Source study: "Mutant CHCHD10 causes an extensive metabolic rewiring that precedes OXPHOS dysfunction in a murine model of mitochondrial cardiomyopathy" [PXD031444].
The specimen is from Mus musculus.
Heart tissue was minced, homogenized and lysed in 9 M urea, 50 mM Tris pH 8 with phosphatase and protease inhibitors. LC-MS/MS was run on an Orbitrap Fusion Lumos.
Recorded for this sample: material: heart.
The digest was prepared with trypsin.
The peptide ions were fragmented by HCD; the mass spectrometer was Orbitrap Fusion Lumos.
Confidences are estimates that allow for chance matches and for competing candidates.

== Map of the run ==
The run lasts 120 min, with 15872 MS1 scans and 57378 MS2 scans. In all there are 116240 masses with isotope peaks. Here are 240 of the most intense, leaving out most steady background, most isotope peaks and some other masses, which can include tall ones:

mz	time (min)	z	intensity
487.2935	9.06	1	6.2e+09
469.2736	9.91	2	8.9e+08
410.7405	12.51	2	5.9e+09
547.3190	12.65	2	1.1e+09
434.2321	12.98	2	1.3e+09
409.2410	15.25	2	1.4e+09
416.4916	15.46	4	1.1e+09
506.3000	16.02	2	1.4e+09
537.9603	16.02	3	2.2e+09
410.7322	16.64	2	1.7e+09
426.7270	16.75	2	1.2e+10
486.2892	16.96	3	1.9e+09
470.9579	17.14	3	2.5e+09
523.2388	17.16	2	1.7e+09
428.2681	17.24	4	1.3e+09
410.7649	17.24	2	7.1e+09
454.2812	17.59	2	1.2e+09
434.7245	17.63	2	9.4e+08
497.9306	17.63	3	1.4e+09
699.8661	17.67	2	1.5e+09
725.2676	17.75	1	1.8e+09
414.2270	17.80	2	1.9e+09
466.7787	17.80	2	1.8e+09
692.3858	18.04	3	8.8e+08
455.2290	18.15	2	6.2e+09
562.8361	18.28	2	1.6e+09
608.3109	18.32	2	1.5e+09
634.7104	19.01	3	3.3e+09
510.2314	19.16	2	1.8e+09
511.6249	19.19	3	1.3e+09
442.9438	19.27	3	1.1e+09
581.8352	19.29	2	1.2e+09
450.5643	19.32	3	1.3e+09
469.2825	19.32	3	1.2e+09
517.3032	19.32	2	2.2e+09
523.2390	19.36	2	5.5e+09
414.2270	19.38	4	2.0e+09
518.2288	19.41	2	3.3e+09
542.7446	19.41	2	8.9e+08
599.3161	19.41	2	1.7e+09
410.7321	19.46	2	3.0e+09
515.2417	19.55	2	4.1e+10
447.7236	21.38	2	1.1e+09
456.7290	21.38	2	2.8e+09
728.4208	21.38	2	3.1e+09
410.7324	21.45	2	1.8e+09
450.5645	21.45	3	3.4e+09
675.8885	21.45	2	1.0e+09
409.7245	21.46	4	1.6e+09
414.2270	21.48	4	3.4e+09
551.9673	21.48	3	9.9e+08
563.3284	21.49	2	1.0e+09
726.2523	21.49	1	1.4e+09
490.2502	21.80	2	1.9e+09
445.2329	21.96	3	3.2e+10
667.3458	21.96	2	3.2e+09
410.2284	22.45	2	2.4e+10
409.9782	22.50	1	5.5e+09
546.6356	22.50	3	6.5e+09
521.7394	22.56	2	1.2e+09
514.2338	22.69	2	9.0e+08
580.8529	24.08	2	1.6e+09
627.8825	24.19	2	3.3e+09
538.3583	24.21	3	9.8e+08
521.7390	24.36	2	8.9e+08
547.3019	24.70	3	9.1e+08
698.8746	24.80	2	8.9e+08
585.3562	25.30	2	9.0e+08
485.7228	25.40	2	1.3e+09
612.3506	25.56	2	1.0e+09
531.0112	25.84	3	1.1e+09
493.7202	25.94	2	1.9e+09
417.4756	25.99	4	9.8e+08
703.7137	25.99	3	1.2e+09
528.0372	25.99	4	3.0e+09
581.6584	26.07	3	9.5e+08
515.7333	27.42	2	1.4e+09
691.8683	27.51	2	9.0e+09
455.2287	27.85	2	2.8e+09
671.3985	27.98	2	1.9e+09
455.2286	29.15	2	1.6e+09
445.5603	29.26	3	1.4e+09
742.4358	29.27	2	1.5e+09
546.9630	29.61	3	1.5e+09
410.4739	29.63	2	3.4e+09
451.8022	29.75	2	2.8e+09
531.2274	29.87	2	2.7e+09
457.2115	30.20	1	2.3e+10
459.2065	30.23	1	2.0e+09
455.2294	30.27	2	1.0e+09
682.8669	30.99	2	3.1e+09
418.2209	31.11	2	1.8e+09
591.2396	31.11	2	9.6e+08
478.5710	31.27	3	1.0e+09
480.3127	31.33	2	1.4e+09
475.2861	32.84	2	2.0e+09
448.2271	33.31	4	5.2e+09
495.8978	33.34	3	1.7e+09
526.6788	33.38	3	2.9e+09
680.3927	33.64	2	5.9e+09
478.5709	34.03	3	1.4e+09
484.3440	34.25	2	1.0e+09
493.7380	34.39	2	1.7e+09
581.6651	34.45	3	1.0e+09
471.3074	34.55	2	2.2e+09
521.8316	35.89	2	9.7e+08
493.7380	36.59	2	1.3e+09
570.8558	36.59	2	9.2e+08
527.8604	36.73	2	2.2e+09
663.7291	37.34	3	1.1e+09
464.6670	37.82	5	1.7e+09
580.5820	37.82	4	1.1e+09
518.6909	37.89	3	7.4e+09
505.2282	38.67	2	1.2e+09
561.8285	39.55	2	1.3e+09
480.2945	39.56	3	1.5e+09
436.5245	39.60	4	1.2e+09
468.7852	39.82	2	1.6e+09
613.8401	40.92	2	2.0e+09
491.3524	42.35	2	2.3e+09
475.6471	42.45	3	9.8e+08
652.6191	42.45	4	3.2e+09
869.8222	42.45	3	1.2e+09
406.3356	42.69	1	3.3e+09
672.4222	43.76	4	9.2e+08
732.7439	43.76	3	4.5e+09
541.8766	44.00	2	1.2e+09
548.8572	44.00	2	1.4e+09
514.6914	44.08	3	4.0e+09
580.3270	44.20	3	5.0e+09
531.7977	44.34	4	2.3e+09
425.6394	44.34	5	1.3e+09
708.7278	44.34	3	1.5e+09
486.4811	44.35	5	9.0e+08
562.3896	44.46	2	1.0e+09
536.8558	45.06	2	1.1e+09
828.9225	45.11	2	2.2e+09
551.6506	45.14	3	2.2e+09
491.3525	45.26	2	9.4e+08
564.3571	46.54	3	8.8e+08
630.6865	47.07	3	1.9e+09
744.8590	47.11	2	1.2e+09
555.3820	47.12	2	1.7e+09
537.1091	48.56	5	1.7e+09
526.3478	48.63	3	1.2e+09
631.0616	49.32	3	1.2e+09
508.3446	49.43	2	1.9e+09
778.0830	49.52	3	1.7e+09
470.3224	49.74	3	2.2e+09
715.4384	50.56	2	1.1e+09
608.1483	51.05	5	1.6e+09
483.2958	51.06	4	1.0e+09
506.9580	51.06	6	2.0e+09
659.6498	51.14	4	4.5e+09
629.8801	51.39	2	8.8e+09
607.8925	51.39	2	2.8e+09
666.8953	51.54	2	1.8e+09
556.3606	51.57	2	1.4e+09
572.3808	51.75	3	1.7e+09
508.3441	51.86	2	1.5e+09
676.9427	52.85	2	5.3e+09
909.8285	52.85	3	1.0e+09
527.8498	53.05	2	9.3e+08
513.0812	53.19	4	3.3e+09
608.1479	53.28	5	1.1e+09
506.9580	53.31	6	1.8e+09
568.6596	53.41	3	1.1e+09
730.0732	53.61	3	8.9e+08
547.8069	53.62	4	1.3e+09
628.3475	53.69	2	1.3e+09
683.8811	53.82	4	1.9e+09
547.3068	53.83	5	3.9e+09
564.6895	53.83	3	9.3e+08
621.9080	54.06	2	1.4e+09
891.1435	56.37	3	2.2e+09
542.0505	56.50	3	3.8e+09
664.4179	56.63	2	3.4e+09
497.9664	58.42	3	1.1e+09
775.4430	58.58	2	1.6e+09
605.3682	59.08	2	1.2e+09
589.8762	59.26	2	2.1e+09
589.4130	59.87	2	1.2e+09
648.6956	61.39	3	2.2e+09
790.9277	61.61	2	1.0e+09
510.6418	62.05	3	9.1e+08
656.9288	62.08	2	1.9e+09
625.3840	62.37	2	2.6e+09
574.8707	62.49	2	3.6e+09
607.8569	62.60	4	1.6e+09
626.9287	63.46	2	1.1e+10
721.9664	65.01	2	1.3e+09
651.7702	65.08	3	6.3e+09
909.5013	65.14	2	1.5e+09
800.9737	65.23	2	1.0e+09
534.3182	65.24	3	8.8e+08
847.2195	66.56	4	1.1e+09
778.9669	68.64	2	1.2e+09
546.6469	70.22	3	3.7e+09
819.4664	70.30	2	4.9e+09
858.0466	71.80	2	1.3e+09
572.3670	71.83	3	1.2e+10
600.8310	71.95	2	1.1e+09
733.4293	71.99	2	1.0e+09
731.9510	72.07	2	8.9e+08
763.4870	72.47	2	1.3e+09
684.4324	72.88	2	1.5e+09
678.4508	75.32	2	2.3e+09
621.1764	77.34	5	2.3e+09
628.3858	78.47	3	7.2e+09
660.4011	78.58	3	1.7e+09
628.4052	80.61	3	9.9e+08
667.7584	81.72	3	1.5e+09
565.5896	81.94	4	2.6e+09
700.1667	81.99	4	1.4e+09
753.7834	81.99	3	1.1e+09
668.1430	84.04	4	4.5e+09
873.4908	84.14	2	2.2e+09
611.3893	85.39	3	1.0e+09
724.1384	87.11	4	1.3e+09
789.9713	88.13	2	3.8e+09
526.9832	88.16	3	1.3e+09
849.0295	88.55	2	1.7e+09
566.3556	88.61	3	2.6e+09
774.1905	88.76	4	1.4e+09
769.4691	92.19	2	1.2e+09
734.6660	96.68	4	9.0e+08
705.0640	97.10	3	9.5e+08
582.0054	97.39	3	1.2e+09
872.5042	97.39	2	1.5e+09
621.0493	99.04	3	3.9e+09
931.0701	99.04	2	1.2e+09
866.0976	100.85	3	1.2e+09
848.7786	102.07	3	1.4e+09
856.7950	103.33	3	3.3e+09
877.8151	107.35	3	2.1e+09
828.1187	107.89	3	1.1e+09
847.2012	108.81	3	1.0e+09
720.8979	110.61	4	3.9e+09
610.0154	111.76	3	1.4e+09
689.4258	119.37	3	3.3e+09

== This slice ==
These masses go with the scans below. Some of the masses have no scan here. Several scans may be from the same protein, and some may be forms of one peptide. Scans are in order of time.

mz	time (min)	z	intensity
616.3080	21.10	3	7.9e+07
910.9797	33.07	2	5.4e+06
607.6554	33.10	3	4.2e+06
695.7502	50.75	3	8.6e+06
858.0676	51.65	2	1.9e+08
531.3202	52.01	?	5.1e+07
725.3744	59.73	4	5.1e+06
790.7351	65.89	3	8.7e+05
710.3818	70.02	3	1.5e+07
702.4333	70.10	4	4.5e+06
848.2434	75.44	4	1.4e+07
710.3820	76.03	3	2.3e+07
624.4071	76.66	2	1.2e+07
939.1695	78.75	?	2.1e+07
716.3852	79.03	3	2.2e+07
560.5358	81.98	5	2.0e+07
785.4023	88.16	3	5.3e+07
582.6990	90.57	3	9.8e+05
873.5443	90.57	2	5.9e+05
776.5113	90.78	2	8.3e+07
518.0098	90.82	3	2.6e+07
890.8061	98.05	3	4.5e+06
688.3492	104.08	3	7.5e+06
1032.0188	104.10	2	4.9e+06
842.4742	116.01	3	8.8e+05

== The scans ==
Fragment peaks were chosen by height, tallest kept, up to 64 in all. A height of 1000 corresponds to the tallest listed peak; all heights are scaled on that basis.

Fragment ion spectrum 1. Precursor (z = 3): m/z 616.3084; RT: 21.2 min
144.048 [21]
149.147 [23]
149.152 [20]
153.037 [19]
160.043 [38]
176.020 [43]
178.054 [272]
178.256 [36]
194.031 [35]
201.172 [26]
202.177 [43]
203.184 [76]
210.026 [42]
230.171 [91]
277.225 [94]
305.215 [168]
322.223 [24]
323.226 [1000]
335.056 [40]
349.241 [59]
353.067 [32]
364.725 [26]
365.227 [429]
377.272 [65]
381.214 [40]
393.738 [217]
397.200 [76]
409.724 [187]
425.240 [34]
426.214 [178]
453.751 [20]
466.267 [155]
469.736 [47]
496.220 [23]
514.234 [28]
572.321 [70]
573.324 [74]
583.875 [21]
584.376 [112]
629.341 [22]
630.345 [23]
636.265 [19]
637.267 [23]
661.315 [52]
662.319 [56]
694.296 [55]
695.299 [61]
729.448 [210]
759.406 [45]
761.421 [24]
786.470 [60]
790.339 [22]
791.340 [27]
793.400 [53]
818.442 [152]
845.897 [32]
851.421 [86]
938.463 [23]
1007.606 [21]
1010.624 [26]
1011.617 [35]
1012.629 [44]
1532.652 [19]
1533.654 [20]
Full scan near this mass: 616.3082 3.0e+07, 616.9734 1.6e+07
Peptide call: no confident match

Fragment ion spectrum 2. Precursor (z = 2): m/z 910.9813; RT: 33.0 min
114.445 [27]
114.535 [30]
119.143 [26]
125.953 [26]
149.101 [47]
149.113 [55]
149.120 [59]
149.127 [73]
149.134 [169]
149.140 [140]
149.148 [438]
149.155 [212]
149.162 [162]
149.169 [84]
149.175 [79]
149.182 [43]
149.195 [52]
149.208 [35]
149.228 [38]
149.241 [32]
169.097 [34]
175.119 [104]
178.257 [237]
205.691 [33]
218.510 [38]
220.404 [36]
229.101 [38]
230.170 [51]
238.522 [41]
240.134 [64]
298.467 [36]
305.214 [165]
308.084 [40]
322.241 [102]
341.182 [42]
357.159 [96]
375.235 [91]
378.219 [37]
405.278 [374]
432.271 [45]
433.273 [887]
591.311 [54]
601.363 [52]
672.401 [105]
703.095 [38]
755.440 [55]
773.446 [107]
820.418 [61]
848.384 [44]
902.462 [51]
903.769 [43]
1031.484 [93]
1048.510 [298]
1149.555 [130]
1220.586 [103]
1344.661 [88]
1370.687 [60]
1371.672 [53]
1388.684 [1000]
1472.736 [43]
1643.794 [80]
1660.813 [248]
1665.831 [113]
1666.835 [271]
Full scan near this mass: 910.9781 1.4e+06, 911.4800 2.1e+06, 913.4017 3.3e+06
Peptide call: (+304.21)-QPAATPMQTSELSR (secure)
From: PGC-1 and ERR-induced regulator in muscle protein 1 (Perm1, Q149B8)
Peak labels: {"y1": 175.119, "y3": 375.235, "y5": 591.311, "y7": 820.418, "y9": 1048.510, "y10": 1149.555, "y11": 1220.586, "y13": 1388.684, "b1": 433.273, "b3": 601.363, "b4": 672.401, "b5": 773.446, "y9-NH3": 1031.484, "b5-H2O": 755.440, "a1": 405.278, "precursor-NH3^2": 902.462, "internal PA": 169.097, "internal PM": 229.101, "internal PAA": 240.134, "internal PAAT": 341.182, "internal PMQ": 357.159, "intact tag": 305.214}

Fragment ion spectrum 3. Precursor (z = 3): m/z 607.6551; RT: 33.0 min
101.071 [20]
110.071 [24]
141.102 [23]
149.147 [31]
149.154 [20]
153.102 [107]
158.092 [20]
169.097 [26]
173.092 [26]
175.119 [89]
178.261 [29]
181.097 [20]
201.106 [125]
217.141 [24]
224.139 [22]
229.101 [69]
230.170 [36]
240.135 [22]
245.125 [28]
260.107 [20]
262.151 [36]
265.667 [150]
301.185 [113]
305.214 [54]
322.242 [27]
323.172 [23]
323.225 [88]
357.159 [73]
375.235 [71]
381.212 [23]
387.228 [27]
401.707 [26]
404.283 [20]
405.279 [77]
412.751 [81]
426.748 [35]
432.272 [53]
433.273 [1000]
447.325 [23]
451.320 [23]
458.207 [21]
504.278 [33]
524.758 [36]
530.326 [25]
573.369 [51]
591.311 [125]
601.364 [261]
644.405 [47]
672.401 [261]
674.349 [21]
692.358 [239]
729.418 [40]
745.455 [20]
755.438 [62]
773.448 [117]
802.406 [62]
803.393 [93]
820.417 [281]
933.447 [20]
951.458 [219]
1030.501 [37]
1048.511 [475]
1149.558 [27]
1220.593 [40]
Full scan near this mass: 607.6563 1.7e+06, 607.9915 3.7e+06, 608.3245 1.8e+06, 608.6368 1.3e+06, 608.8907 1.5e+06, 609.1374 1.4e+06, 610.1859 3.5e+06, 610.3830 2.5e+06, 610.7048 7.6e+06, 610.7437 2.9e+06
Same neutral mass as scan 2, at another charge and at about the same time. The peaks in common include that scan's b5, y1, y3, y5, y7, y9, y10 and y11.
Peptide call: (+304.21)-QPAATPMQTSELSR (secure)
From: PGC-1 and ERR-induced regulator in muscle protein 1 (Perm1, Q149B8)
Peak labels: {"y1": 175.119, "y2": 262.151, "y3": 375.235, "y4": 504.278, "y5": 591.311, "y6": 692.358, "y7": 820.417, "y8": 951.458, "y9": 1048.511, "y9^2": 524.758, "y10": 1149.558, "y11": 1220.593, "b1": 433.273, "b2": 530.326, "b3": 601.364, "b4": 672.401, "b5": 773.448, "y1-NH3": 158.092, "y2-NH3": 245.125, "y6-H2O": 674.349, "y7-H2O": 802.406, "y7-NH3": 803.393, "y7-H2O^2": 401.707, "y8-H2O": 933.447, "y9-H2O": 1030.501, "b5-H2O": 755.438, "a1": 405.279, "a3": 573.369, "a4": 644.405, "a5": 745.455, "internal PA-CO": 141.102, "internal PA": 169.097, "internal AT": 173.092, "internal PM-CO": 201.106, "internal PM": 229.101, "internal PAA": 240.135, "internal MQ": 260.107, "internal PMQ": 357.159, "internal TPMQ": 458.207, "immonium Q": 101.071, "intact tag": 305.214}

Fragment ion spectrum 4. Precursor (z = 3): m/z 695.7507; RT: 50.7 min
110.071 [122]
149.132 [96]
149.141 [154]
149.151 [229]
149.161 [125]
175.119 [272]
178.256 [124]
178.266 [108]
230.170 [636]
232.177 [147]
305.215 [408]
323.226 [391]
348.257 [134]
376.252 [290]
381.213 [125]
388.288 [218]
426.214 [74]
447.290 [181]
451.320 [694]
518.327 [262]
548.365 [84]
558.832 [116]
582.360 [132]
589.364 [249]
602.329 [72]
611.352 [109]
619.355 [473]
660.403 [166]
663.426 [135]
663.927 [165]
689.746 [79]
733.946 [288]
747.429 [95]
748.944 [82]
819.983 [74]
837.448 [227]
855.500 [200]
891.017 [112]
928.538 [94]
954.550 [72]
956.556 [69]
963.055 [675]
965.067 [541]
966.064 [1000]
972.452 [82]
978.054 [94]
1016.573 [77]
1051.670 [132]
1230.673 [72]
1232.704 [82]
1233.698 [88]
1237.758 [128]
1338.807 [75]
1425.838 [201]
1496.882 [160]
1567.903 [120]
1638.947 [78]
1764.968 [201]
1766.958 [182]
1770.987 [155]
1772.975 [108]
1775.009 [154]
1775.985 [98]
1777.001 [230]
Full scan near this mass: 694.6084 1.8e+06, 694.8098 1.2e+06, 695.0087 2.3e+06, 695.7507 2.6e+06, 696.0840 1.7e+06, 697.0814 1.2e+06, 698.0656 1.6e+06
Peptide call: (+304.21)-AAAAASTSVK(+304.21)PIFSR (secure)
From: NADH dehydrogenase [ubiquinone] 1 alpha subcomplex subunit 6 (Ndufa6, Q9CQZ5)
Peak labels: {"y1": 175.119, "y5": 619.355, "y6": 1051.670, "y8": 1237.758, "y9": 1338.807, "y10": 1425.838, "y11": 1496.882, "y11^2": 748.944, "y12": 1567.903, "y13": 1638.947, "y13^2": 819.983, "y14^2": 855.500, "b1": 376.252, "b2": 447.290, "b3": 518.327, "b4": 589.364, "b5": 660.403, "b6": 747.429, "b10^2": 733.946, "y5-NH3": 602.329, "b9-H2O": 1016.573, "a1": 348.257, "precursor-H2O^3": 689.746, "intact tag": 305.215}

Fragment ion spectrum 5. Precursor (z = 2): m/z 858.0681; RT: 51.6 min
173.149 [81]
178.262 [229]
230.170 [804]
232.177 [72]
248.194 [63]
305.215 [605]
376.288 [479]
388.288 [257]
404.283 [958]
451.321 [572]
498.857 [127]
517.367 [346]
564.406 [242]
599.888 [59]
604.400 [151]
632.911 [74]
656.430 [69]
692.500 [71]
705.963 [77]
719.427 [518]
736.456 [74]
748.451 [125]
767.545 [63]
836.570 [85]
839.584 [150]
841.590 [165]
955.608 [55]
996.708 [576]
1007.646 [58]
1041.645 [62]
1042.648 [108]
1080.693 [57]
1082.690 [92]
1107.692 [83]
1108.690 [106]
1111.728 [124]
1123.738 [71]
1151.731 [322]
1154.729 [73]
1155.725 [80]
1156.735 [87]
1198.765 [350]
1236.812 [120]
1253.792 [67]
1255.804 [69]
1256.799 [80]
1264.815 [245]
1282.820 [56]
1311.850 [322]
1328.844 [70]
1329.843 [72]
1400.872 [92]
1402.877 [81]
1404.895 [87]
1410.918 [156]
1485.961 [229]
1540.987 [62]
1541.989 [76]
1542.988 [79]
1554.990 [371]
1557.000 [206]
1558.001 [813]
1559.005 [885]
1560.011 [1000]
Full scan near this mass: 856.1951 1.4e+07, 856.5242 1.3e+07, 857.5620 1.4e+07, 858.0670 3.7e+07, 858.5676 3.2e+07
Peptide call: (+304.21)-VLSDK(+304.21)LK(+304.21) (secure)
From: Tropomyosin alpha-1 chain (Tpm1, P58771)
Peak labels: {"y1": 451.321, "y2": 564.406, "y3": 996.708, "y4": 1111.728, "y5": 1198.765, "y5^2": 599.888, "y6": 1311.850, "y6^2": 656.430, "b1": 404.283, "b2": 517.367, "b3": 604.400, "b4": 719.427, "b5": 1151.731, "b6": 1264.815, "b6^2": 632.911, "a1": 376.288, "a5": 1123.738, "a6": 1236.812, "internal LSDK(+304.21)": 748.451, "intact tag": 305.215}

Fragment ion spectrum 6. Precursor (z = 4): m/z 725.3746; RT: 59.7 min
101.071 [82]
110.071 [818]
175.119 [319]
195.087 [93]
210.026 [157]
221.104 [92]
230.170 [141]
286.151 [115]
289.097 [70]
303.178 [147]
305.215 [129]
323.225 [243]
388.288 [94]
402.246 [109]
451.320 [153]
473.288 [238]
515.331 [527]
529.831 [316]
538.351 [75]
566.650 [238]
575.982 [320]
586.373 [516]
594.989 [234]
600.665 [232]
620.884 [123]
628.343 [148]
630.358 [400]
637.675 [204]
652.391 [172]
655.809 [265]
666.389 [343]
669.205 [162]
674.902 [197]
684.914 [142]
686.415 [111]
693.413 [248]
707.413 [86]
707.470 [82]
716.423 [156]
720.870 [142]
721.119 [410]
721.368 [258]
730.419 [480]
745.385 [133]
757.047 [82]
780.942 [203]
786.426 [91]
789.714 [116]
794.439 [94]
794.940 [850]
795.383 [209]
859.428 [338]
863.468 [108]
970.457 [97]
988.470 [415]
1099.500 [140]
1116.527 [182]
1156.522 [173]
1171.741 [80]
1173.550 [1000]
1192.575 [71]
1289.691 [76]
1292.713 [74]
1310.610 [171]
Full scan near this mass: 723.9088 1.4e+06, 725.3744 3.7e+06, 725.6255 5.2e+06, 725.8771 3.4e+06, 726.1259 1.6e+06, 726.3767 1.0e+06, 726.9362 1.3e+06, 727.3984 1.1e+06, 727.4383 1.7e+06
Peptide call: (+304.21)-LREIELLC(+57.02)QEHGQENDDLVQR (secure)
From: Microtubule-associated protein RP/EB family member 2 (Mapre2, Q8R001)
Peak labels: {"y1": 175.119, "y2": 303.178, "y3": 402.246, "y4": 515.331, "y5": 630.358, "y6": 745.385, "y7": 859.428, "y8": 988.470, "y9": 1116.527, "y10": 1173.550, "y11": 1310.610, "y11^2": 655.809, "b5^2": 473.288, "b6^2": 529.831, "b7": 1171.741, "b7^2": 586.373, "b8^2": 666.389, "b9^2": 730.419, "b10^2": 794.940, "b11^2": 863.468, "b11^3": 575.982, "b12^3": 594.989, "b13^3": 637.675, "b16^3": 757.047, "b17^2": 1192.575, "b17^3": 795.383, "y2-NH3": 286.151, "y8-H2O": 970.457, "y9-NH3": 1099.500, "y10-NH3": 1156.522, "b3-NH3": 686.415, "b10-NH3^2": 786.426, "precursor-H2O^4": 720.870, "precursor-NH3^4": 721.119, "internal HG": 195.087, "internal C(+57.02)Q": 289.097, "immonium Q": 101.071, "immonium H": 110.071, "intact tag": 305.215, "precursor-NH3^4 isotope": 721.368}

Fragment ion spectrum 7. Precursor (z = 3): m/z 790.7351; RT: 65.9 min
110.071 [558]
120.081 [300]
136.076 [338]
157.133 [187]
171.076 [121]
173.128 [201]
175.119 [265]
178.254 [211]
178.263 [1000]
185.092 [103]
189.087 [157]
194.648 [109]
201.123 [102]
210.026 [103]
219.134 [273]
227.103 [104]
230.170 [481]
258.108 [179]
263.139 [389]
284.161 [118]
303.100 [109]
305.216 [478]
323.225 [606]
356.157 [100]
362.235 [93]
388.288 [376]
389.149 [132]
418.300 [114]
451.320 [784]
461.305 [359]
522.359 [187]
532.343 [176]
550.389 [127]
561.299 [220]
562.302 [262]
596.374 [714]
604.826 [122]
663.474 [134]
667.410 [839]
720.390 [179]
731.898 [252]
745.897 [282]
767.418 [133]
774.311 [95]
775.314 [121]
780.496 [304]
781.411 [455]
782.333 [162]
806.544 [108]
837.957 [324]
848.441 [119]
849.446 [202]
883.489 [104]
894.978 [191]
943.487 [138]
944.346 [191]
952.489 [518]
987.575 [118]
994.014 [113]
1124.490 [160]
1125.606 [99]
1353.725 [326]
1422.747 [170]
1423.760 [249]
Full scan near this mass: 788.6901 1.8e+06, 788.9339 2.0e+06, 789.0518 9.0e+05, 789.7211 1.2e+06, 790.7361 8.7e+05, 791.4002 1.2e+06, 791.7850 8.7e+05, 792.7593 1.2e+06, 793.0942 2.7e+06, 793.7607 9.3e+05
Peptide call: YK(+304.21)AISEELDHALNDM(+15.99)TSI (secure)
From: Tropomyosin alpha-1 chain (Tpm1, P58771)
Peak labels: {"y2": 219.134, "b2": 596.374, "b3": 667.410, "b4": 780.496, "b7": 1125.606, "b9": 1353.725, "b10^2": 745.897, "b11^2": 781.411, "b12^2": 837.957, "b13^2": 894.978, "b14^2": 952.489, "y2-H2O": 201.123, "b14-H2O^2": 943.487, "immonium H": 110.071, "immonium Y": 136.076, "intact tag": 305.216}

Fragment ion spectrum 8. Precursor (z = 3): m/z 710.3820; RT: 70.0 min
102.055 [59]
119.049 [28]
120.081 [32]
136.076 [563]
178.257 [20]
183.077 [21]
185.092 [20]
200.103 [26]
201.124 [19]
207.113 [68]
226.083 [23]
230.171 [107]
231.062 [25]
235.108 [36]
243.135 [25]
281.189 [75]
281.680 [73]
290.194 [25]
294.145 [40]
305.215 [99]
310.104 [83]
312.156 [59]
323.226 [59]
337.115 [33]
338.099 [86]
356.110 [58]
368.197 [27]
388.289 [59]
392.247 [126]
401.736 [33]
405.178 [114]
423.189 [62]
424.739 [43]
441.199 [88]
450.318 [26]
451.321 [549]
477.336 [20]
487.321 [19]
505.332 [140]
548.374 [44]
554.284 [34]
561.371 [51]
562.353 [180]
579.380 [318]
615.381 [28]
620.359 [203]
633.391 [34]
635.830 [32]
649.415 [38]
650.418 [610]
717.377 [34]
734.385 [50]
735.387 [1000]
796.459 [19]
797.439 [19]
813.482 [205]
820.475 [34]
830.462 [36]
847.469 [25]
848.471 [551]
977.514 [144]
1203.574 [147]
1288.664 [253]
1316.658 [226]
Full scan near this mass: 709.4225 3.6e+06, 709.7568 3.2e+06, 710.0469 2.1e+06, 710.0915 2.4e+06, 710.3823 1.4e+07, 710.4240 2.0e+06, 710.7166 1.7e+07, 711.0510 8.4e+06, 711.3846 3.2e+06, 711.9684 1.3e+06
Peptide call: (+304.21)-SIDDLED(-18.01)ELYAQK(+304.21) (uncertain) / (+304.21)-SIDDLEDE(-18.01)LYAQK(+304.21) (outside chance)
From: Tropomyosin alpha-1 chain (Tpm1, P58771)
Peak labels (top candidate): {"y1": 451.321, "y2": 579.380, "y2^2": 290.194, "y3": 650.418, "y4": 813.482, "b1": 392.247, "b2": 505.332, "b3": 620.359, "b4": 735.387, "b5": 848.471, "b6": 977.514, "b8": 1203.574, "b9": 1316.658, "y2-H2O": 561.371, "y2-NH3": 562.353, "y2-NH3^2": 281.680, "y3-NH3": 633.391, "y4-NH3": 796.459, "b2-H2O": 487.321, "b4-H2O": 717.377, "b5-H2O": 830.462, "a2": 477.336, "a5": 820.475, "a9": 1288.664, "internal AQ": 200.103, "internal YA-CO": 207.113, "internal DD": 231.062, "internal YA": 235.108, "internal LE": 243.135, "internal ED(-18.01)E-H2O": 338.099, "internal ED(-18.01)E": 356.110, "immonium E": 102.055, "immonium Y": 136.076, "intact tag": 305.215}

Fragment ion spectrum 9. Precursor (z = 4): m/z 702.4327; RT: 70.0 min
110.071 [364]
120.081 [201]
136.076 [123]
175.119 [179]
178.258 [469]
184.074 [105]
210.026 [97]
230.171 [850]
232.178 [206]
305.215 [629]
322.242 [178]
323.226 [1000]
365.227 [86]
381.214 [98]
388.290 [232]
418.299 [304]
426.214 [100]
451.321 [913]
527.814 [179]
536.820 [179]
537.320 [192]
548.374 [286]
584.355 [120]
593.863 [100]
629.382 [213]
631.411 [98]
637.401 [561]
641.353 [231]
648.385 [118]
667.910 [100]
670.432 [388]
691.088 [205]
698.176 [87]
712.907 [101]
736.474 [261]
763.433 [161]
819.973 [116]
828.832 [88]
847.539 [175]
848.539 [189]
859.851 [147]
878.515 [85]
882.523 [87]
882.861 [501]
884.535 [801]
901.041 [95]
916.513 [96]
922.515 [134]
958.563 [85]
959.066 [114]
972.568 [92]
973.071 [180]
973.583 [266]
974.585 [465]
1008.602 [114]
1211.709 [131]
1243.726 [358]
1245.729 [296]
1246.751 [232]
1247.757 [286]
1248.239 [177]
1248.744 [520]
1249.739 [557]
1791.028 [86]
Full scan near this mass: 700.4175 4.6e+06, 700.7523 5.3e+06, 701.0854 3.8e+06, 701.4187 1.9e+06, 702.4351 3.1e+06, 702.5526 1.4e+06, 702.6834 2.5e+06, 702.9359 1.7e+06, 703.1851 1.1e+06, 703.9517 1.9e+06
Peptide call: (+304.21)-GK(+304.21)MELQETIK(+304.21)VWK(+304.21) (secure)
From: NADH dehydrogenase [ubiquinone] 1 alpha subcomplex subunit 6 (Ndufa6, Q9CQZ5)
Peak labels: {"y1": 451.321, "y2": 637.401, "y3": 736.474, "b4^2": 527.814, "b5^2": 584.355, "b6^2": 648.385, "b7^2": 712.907, "b8^2": 763.433, "b9^2": 819.973, "b10^3": 691.088, "precursor-NH3^4": 698.176, "intact tag": 305.215}

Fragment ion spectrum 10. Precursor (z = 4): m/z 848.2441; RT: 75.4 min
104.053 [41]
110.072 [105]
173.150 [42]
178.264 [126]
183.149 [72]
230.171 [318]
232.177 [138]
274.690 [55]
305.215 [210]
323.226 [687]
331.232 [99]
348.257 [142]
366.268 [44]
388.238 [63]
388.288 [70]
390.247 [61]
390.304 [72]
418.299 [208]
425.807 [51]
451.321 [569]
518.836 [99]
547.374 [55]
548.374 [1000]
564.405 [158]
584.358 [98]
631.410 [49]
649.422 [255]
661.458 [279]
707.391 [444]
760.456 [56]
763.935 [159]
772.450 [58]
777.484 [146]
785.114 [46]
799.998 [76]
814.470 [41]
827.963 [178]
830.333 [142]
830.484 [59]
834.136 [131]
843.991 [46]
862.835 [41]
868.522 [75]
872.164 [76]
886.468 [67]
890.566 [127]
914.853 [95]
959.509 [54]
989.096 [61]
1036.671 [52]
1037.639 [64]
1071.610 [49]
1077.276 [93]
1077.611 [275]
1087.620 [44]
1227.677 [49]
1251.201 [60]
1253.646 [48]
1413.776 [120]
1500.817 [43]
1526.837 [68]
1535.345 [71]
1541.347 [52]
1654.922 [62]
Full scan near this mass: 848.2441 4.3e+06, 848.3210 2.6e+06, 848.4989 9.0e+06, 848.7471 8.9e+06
Peptide call: (+304.21)-LK(+304.21)GEMMDLQHGSLFLK(+304.21)TPK(+304.21) (probable)
From: L-lactate dehydrogenase A chain (Ldha, P06151)
Peak labels: {"y1": 451.321, "y2": 548.374, "y2^2": 274.690, "y3": 649.422, "b1": 418.299, "b2^2": 425.807, "b4": 1036.671, "b4^2": 518.836, "b5^2": 584.358, "b7": 1413.776, "b7^2": 707.391, "b8^2": 763.935, "b9": 1654.922, "b9^2": 827.963, "y3-H2O": 631.410, "b12-H2O^2": 959.509, "a1": 390.304, "precursor-NH3^4": 843.991, "immonium M": 104.053, "immonium H": 110.072, "intact tag": 305.215}

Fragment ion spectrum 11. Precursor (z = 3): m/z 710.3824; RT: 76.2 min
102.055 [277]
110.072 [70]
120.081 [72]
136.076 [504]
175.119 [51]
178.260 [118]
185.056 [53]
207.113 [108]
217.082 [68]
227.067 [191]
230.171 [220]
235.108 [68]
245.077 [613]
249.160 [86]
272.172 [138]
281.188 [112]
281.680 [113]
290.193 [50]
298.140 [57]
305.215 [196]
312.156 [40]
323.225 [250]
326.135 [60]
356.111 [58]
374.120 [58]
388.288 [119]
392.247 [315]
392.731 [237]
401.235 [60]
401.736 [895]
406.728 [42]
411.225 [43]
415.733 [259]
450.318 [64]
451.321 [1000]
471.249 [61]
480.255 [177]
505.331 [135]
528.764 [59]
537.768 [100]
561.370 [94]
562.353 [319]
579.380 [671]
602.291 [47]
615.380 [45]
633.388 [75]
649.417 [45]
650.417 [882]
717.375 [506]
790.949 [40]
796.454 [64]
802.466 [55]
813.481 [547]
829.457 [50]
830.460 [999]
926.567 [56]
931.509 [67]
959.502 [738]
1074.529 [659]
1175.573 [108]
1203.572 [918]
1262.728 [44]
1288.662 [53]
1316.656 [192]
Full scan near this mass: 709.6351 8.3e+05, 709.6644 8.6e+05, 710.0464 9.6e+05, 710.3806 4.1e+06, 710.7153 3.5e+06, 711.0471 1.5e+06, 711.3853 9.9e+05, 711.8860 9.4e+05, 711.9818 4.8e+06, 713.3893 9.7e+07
Peptide call: (+304.21)-SID(-18.01)DLEDELYAQK(+304.21) (uncertain) / (+304.21)-SIDD(-18.01)LEDELYAQK(+304.21) (uncertain)
From: Tropomyosin alpha-1 chain (Tpm1, P58771)
Peak labels (top candidate): {"y1": 451.321, "y2": 579.380, "y2^2": 290.193, "y3": 650.417, "y4": 813.481, "y5": 926.567, "b1": 392.247, "b2": 505.331, "b4": 717.375, "b5": 830.460, "b6": 959.502, "b7": 1074.529, "b8": 1203.572, "b9": 1316.656, "y2-H2O": 561.370, "y2-NH3": 562.353, "y2-NH3^2": 281.680, "y3-NH3": 633.388, "y4-NH3": 796.454, "a5": 802.466, "a6": 931.509, "a8": 1175.573, "a9": 1288.662, "internal YA-CO": 207.113, "internal ED-CO": 217.082, "internal ED-H2O": 227.067, "internal YA": 235.108, "internal ED": 245.077, "internal ID(-18.01)D": 326.135, "internal EDE-H2O": 356.111, "internal EDE": 374.120, "immonium E": 102.055, "immonium Y": 136.076, "intact tag": 305.215}

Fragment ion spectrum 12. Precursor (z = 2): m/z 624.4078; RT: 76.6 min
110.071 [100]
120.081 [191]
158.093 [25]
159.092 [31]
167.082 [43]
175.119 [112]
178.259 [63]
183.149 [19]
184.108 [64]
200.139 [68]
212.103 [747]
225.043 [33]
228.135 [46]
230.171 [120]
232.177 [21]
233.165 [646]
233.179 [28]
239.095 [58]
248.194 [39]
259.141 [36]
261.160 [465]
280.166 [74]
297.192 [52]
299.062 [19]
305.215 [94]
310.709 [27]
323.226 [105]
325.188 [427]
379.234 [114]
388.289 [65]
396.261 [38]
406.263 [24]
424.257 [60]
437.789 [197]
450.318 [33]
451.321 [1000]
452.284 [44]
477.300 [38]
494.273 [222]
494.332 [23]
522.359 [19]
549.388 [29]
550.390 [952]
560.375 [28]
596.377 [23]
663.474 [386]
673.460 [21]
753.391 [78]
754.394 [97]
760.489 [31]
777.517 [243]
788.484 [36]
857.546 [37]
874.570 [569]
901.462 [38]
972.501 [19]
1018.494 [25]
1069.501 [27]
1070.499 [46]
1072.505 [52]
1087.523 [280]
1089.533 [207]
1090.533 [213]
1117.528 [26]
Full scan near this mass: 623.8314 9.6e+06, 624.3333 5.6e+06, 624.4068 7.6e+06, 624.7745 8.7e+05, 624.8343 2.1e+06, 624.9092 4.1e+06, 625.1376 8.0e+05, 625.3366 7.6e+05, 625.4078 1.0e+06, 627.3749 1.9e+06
Peptide call: FIIPNIVK(+304.21) (secure)
From: L-lactate dehydrogenase A chain (Ldha, P06151)
Peak labels: {"y1": 451.321, "y2": 550.390, "y3": 663.474, "y4": 777.517, "y5": 874.570, "y5^2": 437.789, "y6^2": 494.332, "b2": 261.160, "y4-NH3": 760.489, "y5-NH3": 857.546, "a2": 233.165, "internal PN-CO": 184.108, "internal NI-CO": 200.139, "internal PN": 212.103, "internal NI": 228.135, "internal IPN": 325.188, "internal PNIV": 424.257, "immonium F": 120.081, "intact tag": 305.215}

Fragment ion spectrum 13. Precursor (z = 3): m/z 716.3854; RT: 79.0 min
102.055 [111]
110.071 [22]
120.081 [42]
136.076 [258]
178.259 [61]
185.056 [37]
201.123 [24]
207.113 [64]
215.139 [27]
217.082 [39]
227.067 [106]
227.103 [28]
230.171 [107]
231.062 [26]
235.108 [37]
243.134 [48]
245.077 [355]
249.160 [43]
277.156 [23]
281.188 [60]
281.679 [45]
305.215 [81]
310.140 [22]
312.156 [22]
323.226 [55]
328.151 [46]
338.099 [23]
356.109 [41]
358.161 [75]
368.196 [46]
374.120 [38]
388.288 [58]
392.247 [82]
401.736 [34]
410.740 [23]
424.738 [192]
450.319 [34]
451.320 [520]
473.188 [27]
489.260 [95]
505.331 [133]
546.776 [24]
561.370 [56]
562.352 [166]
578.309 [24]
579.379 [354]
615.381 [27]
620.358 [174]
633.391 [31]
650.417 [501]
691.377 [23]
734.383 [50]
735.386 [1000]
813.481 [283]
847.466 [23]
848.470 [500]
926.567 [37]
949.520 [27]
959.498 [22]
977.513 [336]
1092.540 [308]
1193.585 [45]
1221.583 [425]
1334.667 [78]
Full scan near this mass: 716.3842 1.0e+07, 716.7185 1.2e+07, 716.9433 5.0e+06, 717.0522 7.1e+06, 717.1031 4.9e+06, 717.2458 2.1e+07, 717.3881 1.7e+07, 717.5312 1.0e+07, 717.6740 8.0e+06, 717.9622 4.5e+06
Peptide call: (+304.21)-SIDDLEDELYAQK(+304.21) (secure)
From: Tropomyosin alpha-1 chain (Tpm1, P58771)
Peak labels: {"y1": 451.320, "y2": 579.379, "y3": 650.417, "y4": 813.481, "y5": 926.567, "b1": 392.247, "b2": 505.331, "b3": 620.358, "b4": 735.386, "b5": 848.470, "b6": 977.513, "b7": 1092.540, "b8": 1221.583, "b9": 1334.667, "y2-H2O": 561.370, "y2-NH3": 562.352, "y2-NH3^2": 281.679, "y3-NH3": 633.391, "b6-H2O": 959.498, "a6": 949.520, "a8": 1193.585, "internal YA-CO": 207.113, "internal LE-CO": 215.139, "internal ED-CO": 217.082, "internal ED-H2O": 227.067, "internal DD": 231.062, "internal YA": 235.108, "internal LE": 243.134, "internal ED": 245.077, "internal LY-CO": 249.160, "internal LY": 277.156, "internal EDE-H2O": 356.109, "internal DLE": 358.161, "internal EDE": 374.120, "internal DDLE": 473.188, "immonium E": 102.055, "immonium Y": 136.076, "intact tag": 305.215}

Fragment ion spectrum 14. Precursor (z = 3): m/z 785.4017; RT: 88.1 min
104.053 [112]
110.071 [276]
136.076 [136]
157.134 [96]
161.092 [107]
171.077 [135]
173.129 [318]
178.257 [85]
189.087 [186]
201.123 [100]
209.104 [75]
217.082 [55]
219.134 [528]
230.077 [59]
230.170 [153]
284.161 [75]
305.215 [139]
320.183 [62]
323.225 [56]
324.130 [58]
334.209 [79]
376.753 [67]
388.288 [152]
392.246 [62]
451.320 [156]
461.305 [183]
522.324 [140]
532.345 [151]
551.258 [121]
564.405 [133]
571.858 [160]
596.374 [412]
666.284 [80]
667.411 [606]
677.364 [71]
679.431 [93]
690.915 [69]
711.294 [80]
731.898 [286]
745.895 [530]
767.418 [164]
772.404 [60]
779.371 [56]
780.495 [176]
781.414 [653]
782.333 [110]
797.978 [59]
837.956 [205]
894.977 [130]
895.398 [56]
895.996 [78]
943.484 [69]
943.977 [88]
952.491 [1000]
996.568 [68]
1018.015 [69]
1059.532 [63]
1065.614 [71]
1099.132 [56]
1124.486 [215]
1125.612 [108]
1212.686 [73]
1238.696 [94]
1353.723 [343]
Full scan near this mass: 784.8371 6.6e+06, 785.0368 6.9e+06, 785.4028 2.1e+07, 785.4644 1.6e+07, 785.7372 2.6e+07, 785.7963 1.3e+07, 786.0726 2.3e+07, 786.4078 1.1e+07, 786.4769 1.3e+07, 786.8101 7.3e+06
Against scan 7, the neutral mass is about 16.00 Da lighter. Recurring here: that scan's b7, b9, b10^2, b11^2, b12^2, b13^2, b14^2 and y2.
Peptide call: YK(+304.21)AISEELDHALNDMTSI (secure)
From: Tropomyosin alpha-1 chain (Tpm1, P58771)
Peak labels: {"y2": 219.134, "y3": 320.183, "b2": 596.374, "b3": 667.411, "b3^2": 334.209, "b4": 780.495, "b6": 996.568, "b7": 1125.612, "b8": 1238.696, "b9": 1353.723, "b9^2": 677.364, "b10^2": 745.895, "b11^2": 781.414, "b12^2": 837.956, "b13^2": 894.977, "b14^2": 952.491, "b15^2": 1018.015, "y2-H2O": 201.123, "b11-H2O^2": 772.404, "b14-H2O^2": 943.484, "b14-NH3^2": 943.977, "b16-H2O^2": 1059.532, "internal TS-CO": 161.092, "internal TS-H2O": 171.077, "internal TS": 189.087, "internal HA": 209.104, "internal SE": 217.082, "internal ND": 230.077, "internal DHA": 324.130, "immonium M": 104.053, "immonium H": 110.071, "immonium Y": 136.076, "intact tag": 305.215}

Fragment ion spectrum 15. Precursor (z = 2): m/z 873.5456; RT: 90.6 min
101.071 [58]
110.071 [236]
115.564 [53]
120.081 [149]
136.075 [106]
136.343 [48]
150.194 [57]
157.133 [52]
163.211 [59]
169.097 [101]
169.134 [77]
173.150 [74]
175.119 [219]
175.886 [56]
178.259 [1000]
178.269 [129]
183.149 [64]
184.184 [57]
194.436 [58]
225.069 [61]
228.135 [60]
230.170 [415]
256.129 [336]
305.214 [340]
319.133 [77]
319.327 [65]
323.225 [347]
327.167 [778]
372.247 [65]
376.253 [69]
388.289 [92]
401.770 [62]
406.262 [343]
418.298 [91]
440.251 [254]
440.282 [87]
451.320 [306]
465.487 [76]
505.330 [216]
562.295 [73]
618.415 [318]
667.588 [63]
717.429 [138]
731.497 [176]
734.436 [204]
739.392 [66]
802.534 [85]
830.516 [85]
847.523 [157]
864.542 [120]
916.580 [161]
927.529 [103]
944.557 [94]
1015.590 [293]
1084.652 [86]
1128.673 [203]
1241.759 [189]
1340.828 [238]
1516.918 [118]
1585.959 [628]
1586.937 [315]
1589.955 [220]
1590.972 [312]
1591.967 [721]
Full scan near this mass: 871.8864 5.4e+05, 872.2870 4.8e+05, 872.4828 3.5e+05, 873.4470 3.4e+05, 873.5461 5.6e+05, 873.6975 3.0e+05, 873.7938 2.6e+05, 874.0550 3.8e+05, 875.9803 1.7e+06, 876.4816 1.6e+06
Peptide call: (+304.21)-TVLLANIGTISAIR (secure)
From: PGC-1 and ERR-induced regulator in muscle protein 1 (Perm1, Q149B8)
Peak labels: {"y1": 175.119, "y7": 717.429, "y8": 830.516, "y9": 944.557, "y10": 1015.590, "y11": 1128.673, "y12": 1241.759, "y13": 1340.828, "b1": 406.262, "b2": 505.330, "b3": 618.415, "b4": 731.497, "b5": 802.534, "b6": 916.580, "y9-NH3": 927.529, "precursor-H2O^2": 864.542, "intact tag": 305.214}

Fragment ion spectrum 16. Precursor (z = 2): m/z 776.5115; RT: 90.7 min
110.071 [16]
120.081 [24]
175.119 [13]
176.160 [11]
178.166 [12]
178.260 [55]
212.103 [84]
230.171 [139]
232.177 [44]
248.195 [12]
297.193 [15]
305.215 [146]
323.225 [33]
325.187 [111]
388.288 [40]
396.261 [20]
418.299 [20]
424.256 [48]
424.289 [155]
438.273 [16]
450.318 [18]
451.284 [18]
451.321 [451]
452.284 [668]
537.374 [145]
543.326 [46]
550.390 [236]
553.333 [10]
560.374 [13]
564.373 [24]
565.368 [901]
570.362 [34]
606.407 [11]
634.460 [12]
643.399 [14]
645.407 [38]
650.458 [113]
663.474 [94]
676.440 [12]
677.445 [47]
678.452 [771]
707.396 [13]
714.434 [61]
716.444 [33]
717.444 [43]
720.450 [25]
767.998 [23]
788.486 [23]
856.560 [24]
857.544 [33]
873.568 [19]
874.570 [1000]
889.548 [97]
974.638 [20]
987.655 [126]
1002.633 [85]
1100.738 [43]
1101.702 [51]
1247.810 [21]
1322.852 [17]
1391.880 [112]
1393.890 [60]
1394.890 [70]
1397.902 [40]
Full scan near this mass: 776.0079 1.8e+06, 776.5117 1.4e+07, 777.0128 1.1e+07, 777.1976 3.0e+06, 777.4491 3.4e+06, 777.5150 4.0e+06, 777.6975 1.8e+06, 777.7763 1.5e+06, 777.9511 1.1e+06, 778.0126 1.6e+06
Compared with scan 12, the neutral mass is about 304.21 Da heavier. Recurring here: that scan's y1, y2, y3 and y5. Moved by the same mass: scan 12's b2 to 565.368.
Peptide call: (+304.21)-FIIPNIVK(+304.21) (secure)
From: L-lactate dehydrogenase A chain (Ldha, P06151)
Peak labels: {"y1": 451.321, "y2": 550.390, "y3": 663.474, "y5": 874.570, "y6": 987.655, "y7": 1100.738, "b1": 452.284, "b2": 565.368, "b3": 678.452, "b5": 889.548, "b6": 1002.633, "b7": 1101.702, "y5-NH3": 857.544, "a1": 424.289, "a2": 537.374, "a3": 650.458, "a6": 974.638, "precursor-NH3^2": 767.998, "internal PN": 212.103, "internal IPN": 325.187, "internal PNIV": 424.256, "internal IIPN": 438.273, "immonium F": 120.081, "intact tag": 305.215}

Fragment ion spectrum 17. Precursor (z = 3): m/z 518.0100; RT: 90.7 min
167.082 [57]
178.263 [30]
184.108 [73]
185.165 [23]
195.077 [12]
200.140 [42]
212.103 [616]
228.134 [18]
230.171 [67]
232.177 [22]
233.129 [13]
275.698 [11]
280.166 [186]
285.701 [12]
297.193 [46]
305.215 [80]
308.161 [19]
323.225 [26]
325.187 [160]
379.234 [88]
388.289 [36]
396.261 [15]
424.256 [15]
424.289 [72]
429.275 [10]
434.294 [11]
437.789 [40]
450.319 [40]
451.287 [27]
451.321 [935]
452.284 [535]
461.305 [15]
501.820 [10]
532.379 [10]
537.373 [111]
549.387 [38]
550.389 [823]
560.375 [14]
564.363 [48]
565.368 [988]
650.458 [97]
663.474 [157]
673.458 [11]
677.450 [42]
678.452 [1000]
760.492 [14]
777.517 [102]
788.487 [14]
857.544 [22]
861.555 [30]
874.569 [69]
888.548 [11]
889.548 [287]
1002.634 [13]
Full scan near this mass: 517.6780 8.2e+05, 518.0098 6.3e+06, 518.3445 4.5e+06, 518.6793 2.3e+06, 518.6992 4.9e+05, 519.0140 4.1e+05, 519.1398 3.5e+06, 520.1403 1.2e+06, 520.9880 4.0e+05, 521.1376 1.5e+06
Same neutral mass as scan 16, in a different charge state and at about the same time. Shared peaks include that scan's b2, b3, b5, b6, y1, y2, y3 and y5.
Peptide call: (+304.21)-FIIPNIVK(+304.21) (secure)
From: L-lactate dehydrogenase A chain (Ldha, P06151)
Peak labels: {"y1": 451.321, "y2": 550.389, "y2^2": 275.698, "y3": 663.474, "y4": 777.517, "y5": 874.569, "y5^2": 437.789, "b1": 452.284, "b2": 565.368, "b3": 678.452, "b5": 889.548, "b6": 1002.634, "y1-NH3": 434.294, "y2-H2O": 532.379, "y4-NH3": 760.492, "y5-NH3": 857.544, "y5-NH3^2": 429.275, "a1": 424.289, "a2": 537.373, "a3": 650.458, "a5": 861.555, "internal PN-CO": 184.108, "internal NI-CO": 200.140, "internal PN": 212.103, "internal NI": 228.134, "internal IPN": 325.187, "internal PNIV": 424.256, "intact tag": 305.215}

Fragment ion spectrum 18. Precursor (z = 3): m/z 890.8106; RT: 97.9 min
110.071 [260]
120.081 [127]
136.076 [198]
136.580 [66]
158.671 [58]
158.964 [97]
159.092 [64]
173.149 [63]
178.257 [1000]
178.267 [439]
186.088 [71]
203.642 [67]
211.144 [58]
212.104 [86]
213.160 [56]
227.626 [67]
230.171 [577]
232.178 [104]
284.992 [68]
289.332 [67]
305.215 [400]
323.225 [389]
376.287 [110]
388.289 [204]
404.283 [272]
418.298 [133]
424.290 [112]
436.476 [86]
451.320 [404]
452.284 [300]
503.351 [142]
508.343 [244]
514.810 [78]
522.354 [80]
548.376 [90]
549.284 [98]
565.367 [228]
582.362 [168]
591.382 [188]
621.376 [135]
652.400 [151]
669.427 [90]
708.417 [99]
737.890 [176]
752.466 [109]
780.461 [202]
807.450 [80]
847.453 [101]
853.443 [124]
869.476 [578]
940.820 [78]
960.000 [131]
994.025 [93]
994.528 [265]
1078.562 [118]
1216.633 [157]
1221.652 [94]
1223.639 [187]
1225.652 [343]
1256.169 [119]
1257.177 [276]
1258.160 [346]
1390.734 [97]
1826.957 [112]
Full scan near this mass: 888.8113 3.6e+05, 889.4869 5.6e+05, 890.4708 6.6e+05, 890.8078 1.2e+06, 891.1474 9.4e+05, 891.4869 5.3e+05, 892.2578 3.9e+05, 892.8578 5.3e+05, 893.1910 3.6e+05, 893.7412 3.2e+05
Peptide call: not identified

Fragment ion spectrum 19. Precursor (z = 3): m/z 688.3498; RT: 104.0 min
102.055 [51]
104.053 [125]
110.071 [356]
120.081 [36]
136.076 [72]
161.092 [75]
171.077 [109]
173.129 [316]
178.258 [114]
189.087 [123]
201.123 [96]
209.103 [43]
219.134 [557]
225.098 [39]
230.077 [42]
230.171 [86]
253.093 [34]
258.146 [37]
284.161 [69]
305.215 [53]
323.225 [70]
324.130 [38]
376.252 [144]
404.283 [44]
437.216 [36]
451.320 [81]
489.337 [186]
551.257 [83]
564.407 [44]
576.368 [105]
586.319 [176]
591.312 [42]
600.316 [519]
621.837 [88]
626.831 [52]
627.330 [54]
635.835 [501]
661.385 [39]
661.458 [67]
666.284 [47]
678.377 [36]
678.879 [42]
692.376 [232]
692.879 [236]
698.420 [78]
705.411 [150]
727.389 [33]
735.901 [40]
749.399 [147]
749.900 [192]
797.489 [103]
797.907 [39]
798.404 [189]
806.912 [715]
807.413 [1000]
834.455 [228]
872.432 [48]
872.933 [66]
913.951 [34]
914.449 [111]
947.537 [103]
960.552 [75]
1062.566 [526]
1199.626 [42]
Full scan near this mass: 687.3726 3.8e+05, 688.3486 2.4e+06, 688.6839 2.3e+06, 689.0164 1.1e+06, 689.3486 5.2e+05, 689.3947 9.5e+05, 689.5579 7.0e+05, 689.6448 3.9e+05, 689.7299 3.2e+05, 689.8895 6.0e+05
Relative to scan 14, the neutral mass is about 291.16 Da lighter. Recurring here: that scan's y2. Shifted by that mass: scan 14's b3 to 376.252 (b1 here), b4 to 489.337 (b2 here), b6 to 705.411 (b4 here), b7 to 834.455 (b5 here), b8 to 947.537 (b6 here).
Peptide call: (+304.21)-AISEELDHALNDMTSI (secure)
From: Tropomyosin alpha-1 chain (Tpm1, P58771)
Peak labels: {"y2": 219.134, "b1": 376.252, "b2": 489.337, "b3": 576.368, "b4": 705.411, "b5": 834.455, "b6": 947.537, "b7": 1062.566, "b8": 1199.626, "b8^2": 600.316, "b9^2": 635.835, "b10^2": 692.376, "b11^2": 749.399, "b12^2": 806.912, "b13^2": 872.432, "y2-H2O": 201.123, "b8-H2O^2": 591.312, "b9-H2O^2": 626.831, "b12-H2O^2": 797.907, "b12-NH3^2": 798.404, "b14-H2O^2": 913.951, "b14-NH3^2": 914.449, "internal TS-CO": 161.092, "internal TS-H2O": 171.077, "internal TS": 189.087, "internal HA": 209.103, "internal DH-CO": 225.098, "internal ND": 230.077, "internal DH": 253.093, "internal DHA": 324.130, "internal LDHA": 437.216, "immonium E": 102.055, "immonium M": 104.053, "immonium H": 110.071, "intact tag": 305.215, "b9-H2O^2 isotope": 627.330, "b10^2 isotope": 692.879, "b11^2 isotope": 749.900, "b12^2 isotope": 807.413, "b13^2 isotope": 872.933}

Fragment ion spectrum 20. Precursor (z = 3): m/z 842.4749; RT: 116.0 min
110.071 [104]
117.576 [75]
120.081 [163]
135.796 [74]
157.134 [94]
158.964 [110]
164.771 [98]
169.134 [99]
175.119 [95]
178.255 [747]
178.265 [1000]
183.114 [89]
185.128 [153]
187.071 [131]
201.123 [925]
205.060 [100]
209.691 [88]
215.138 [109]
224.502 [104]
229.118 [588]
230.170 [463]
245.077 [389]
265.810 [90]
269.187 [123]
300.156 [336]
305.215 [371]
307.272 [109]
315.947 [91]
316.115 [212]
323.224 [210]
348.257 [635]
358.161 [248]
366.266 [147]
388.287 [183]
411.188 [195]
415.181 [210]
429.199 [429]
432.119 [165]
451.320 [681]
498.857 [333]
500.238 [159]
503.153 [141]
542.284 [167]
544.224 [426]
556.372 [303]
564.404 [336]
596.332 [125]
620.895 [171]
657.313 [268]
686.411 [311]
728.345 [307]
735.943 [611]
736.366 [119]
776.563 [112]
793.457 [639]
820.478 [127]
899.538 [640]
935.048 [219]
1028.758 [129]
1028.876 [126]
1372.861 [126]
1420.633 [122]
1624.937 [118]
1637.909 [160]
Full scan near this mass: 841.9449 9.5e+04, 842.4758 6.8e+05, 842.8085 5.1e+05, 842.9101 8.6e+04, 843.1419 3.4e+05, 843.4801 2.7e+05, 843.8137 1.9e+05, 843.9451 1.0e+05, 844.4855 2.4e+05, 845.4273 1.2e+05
Peptide call: DLADELALVDVMEDK(+304.21)LK(+304.21) (secure)
From: L-lactate dehydrogenase A chain (Ldha, P06151)
Peak labels: {"y1": 451.320, "y2": 564.404, "y3^2": 498.857, "y4^2": 556.372, "y5^2": 620.895, "y6^2": 686.411, "y7^2": 735.943, "y8^2": 793.457, "y10^2": 899.538, "y11^2": 935.048, "b2": 229.118, "b3": 300.156, "b4": 415.181, "b5": 544.224, "b6": 657.313, "b7": 728.345, "a2": 201.123, "internal LA-CO": 157.134, "internal LA": 185.128, "internal AD": 187.071, "internal DE": 245.077, "internal ADE": 316.115, "internal DEL": 358.161, "internal LADE": 429.199, "intact tag": 305.215}

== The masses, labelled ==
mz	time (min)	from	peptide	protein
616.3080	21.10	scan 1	unknown	-
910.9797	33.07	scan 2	(+304.21)-QPAATPMQTSELSR	Perm1
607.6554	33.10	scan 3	(+304.21)-QPAATPMQTSELSR	Perm1
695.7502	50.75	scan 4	(+304.21)-AAAAASTSVK(+304.21)PIFSR	Ndufa6
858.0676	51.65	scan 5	(+304.21)-VLSDK(+304.21)LK(+304.21)	Tpm1
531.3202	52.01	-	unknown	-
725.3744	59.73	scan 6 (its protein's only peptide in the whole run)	(+304.21)-LREIELLC(+57.02)QEHGQENDDLVQR	Mapre2 (rests on one peptide)
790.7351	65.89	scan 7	YK(+304.21)AISEELDHALNDM(+15.99)TSI	Tpm1
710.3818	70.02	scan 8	(+304.21)-SIDDLED(-18.01)ELYAQK(+304.21) (site uncertain)	Tpm1
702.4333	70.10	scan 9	(+304.21)-GK(+304.21)MELQETIK(+304.21)VWK(+304.21)	Ndufa6
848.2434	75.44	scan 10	(+304.21)-LK(+304.21)GEMMDLQHGSLFLK(+304.21)TPK(+304.21)	Ldha
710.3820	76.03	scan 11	(+304.21)-SID(-18.01)DLEDELYAQK(+304.21) (site uncertain)	Tpm1
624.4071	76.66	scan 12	FIIPNIVK(+304.21)	Ldha
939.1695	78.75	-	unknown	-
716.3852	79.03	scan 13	(+304.21)-SIDDLEDELYAQK(+304.21)	Tpm1
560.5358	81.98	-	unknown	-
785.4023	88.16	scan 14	YK(+304.21)AISEELDHALNDMTSI	Tpm1
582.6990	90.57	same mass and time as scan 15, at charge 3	(+304.21)-TVLLANIGTISAIR	Perm1
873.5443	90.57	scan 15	(+304.21)-TVLLANIGTISAIR	Perm1
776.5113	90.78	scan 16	(+304.21)-FIIPNIVK(+304.21)	Ldha
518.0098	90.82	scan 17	(+304.21)-FIIPNIVK(+304.21)	Ldha
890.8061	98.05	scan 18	unknown	-
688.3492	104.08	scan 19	(+304.21)-AISEELDHALNDMTSI	Tpm1
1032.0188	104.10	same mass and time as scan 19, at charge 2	(+304.21)-AISEELDHALNDMTSI	Tpm1
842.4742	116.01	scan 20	DLADELALVDVMEDK(+304.21)LK(+304.21)	Ldha

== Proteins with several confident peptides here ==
- Scans 2, 3 and 15: 2 peptides of PGC-1 and ERR-induced regulator in muscle protein 1 (Perm1, Q149B8). These scans cover residues 690-703 and 770-783 of its 807 residues.
- Scans 4 and 9: 2 peptides of NADH dehydrogenase [ubiquinone] 1 alpha subcomplex subunit 6 (Ndufa6, Q9CQZ5). These scans cover residues 12-26 and 89-101 of its 131 residues.
- Scans 5, 7, 8, 11, 13, 14 and 19: 4 peptides of Tropomyosin alpha-1 chain (Tpm1, P58771). These scans cover residues 227-233, 252-264 and 267-284 of its 284 residues.
- Scans 10, 12, 16, 17 and 20: 3 peptides of L-lactate dehydrogenase A chain (Ldha, P06151). These scans cover residues 43-76 and 119-126 of its 332 residues.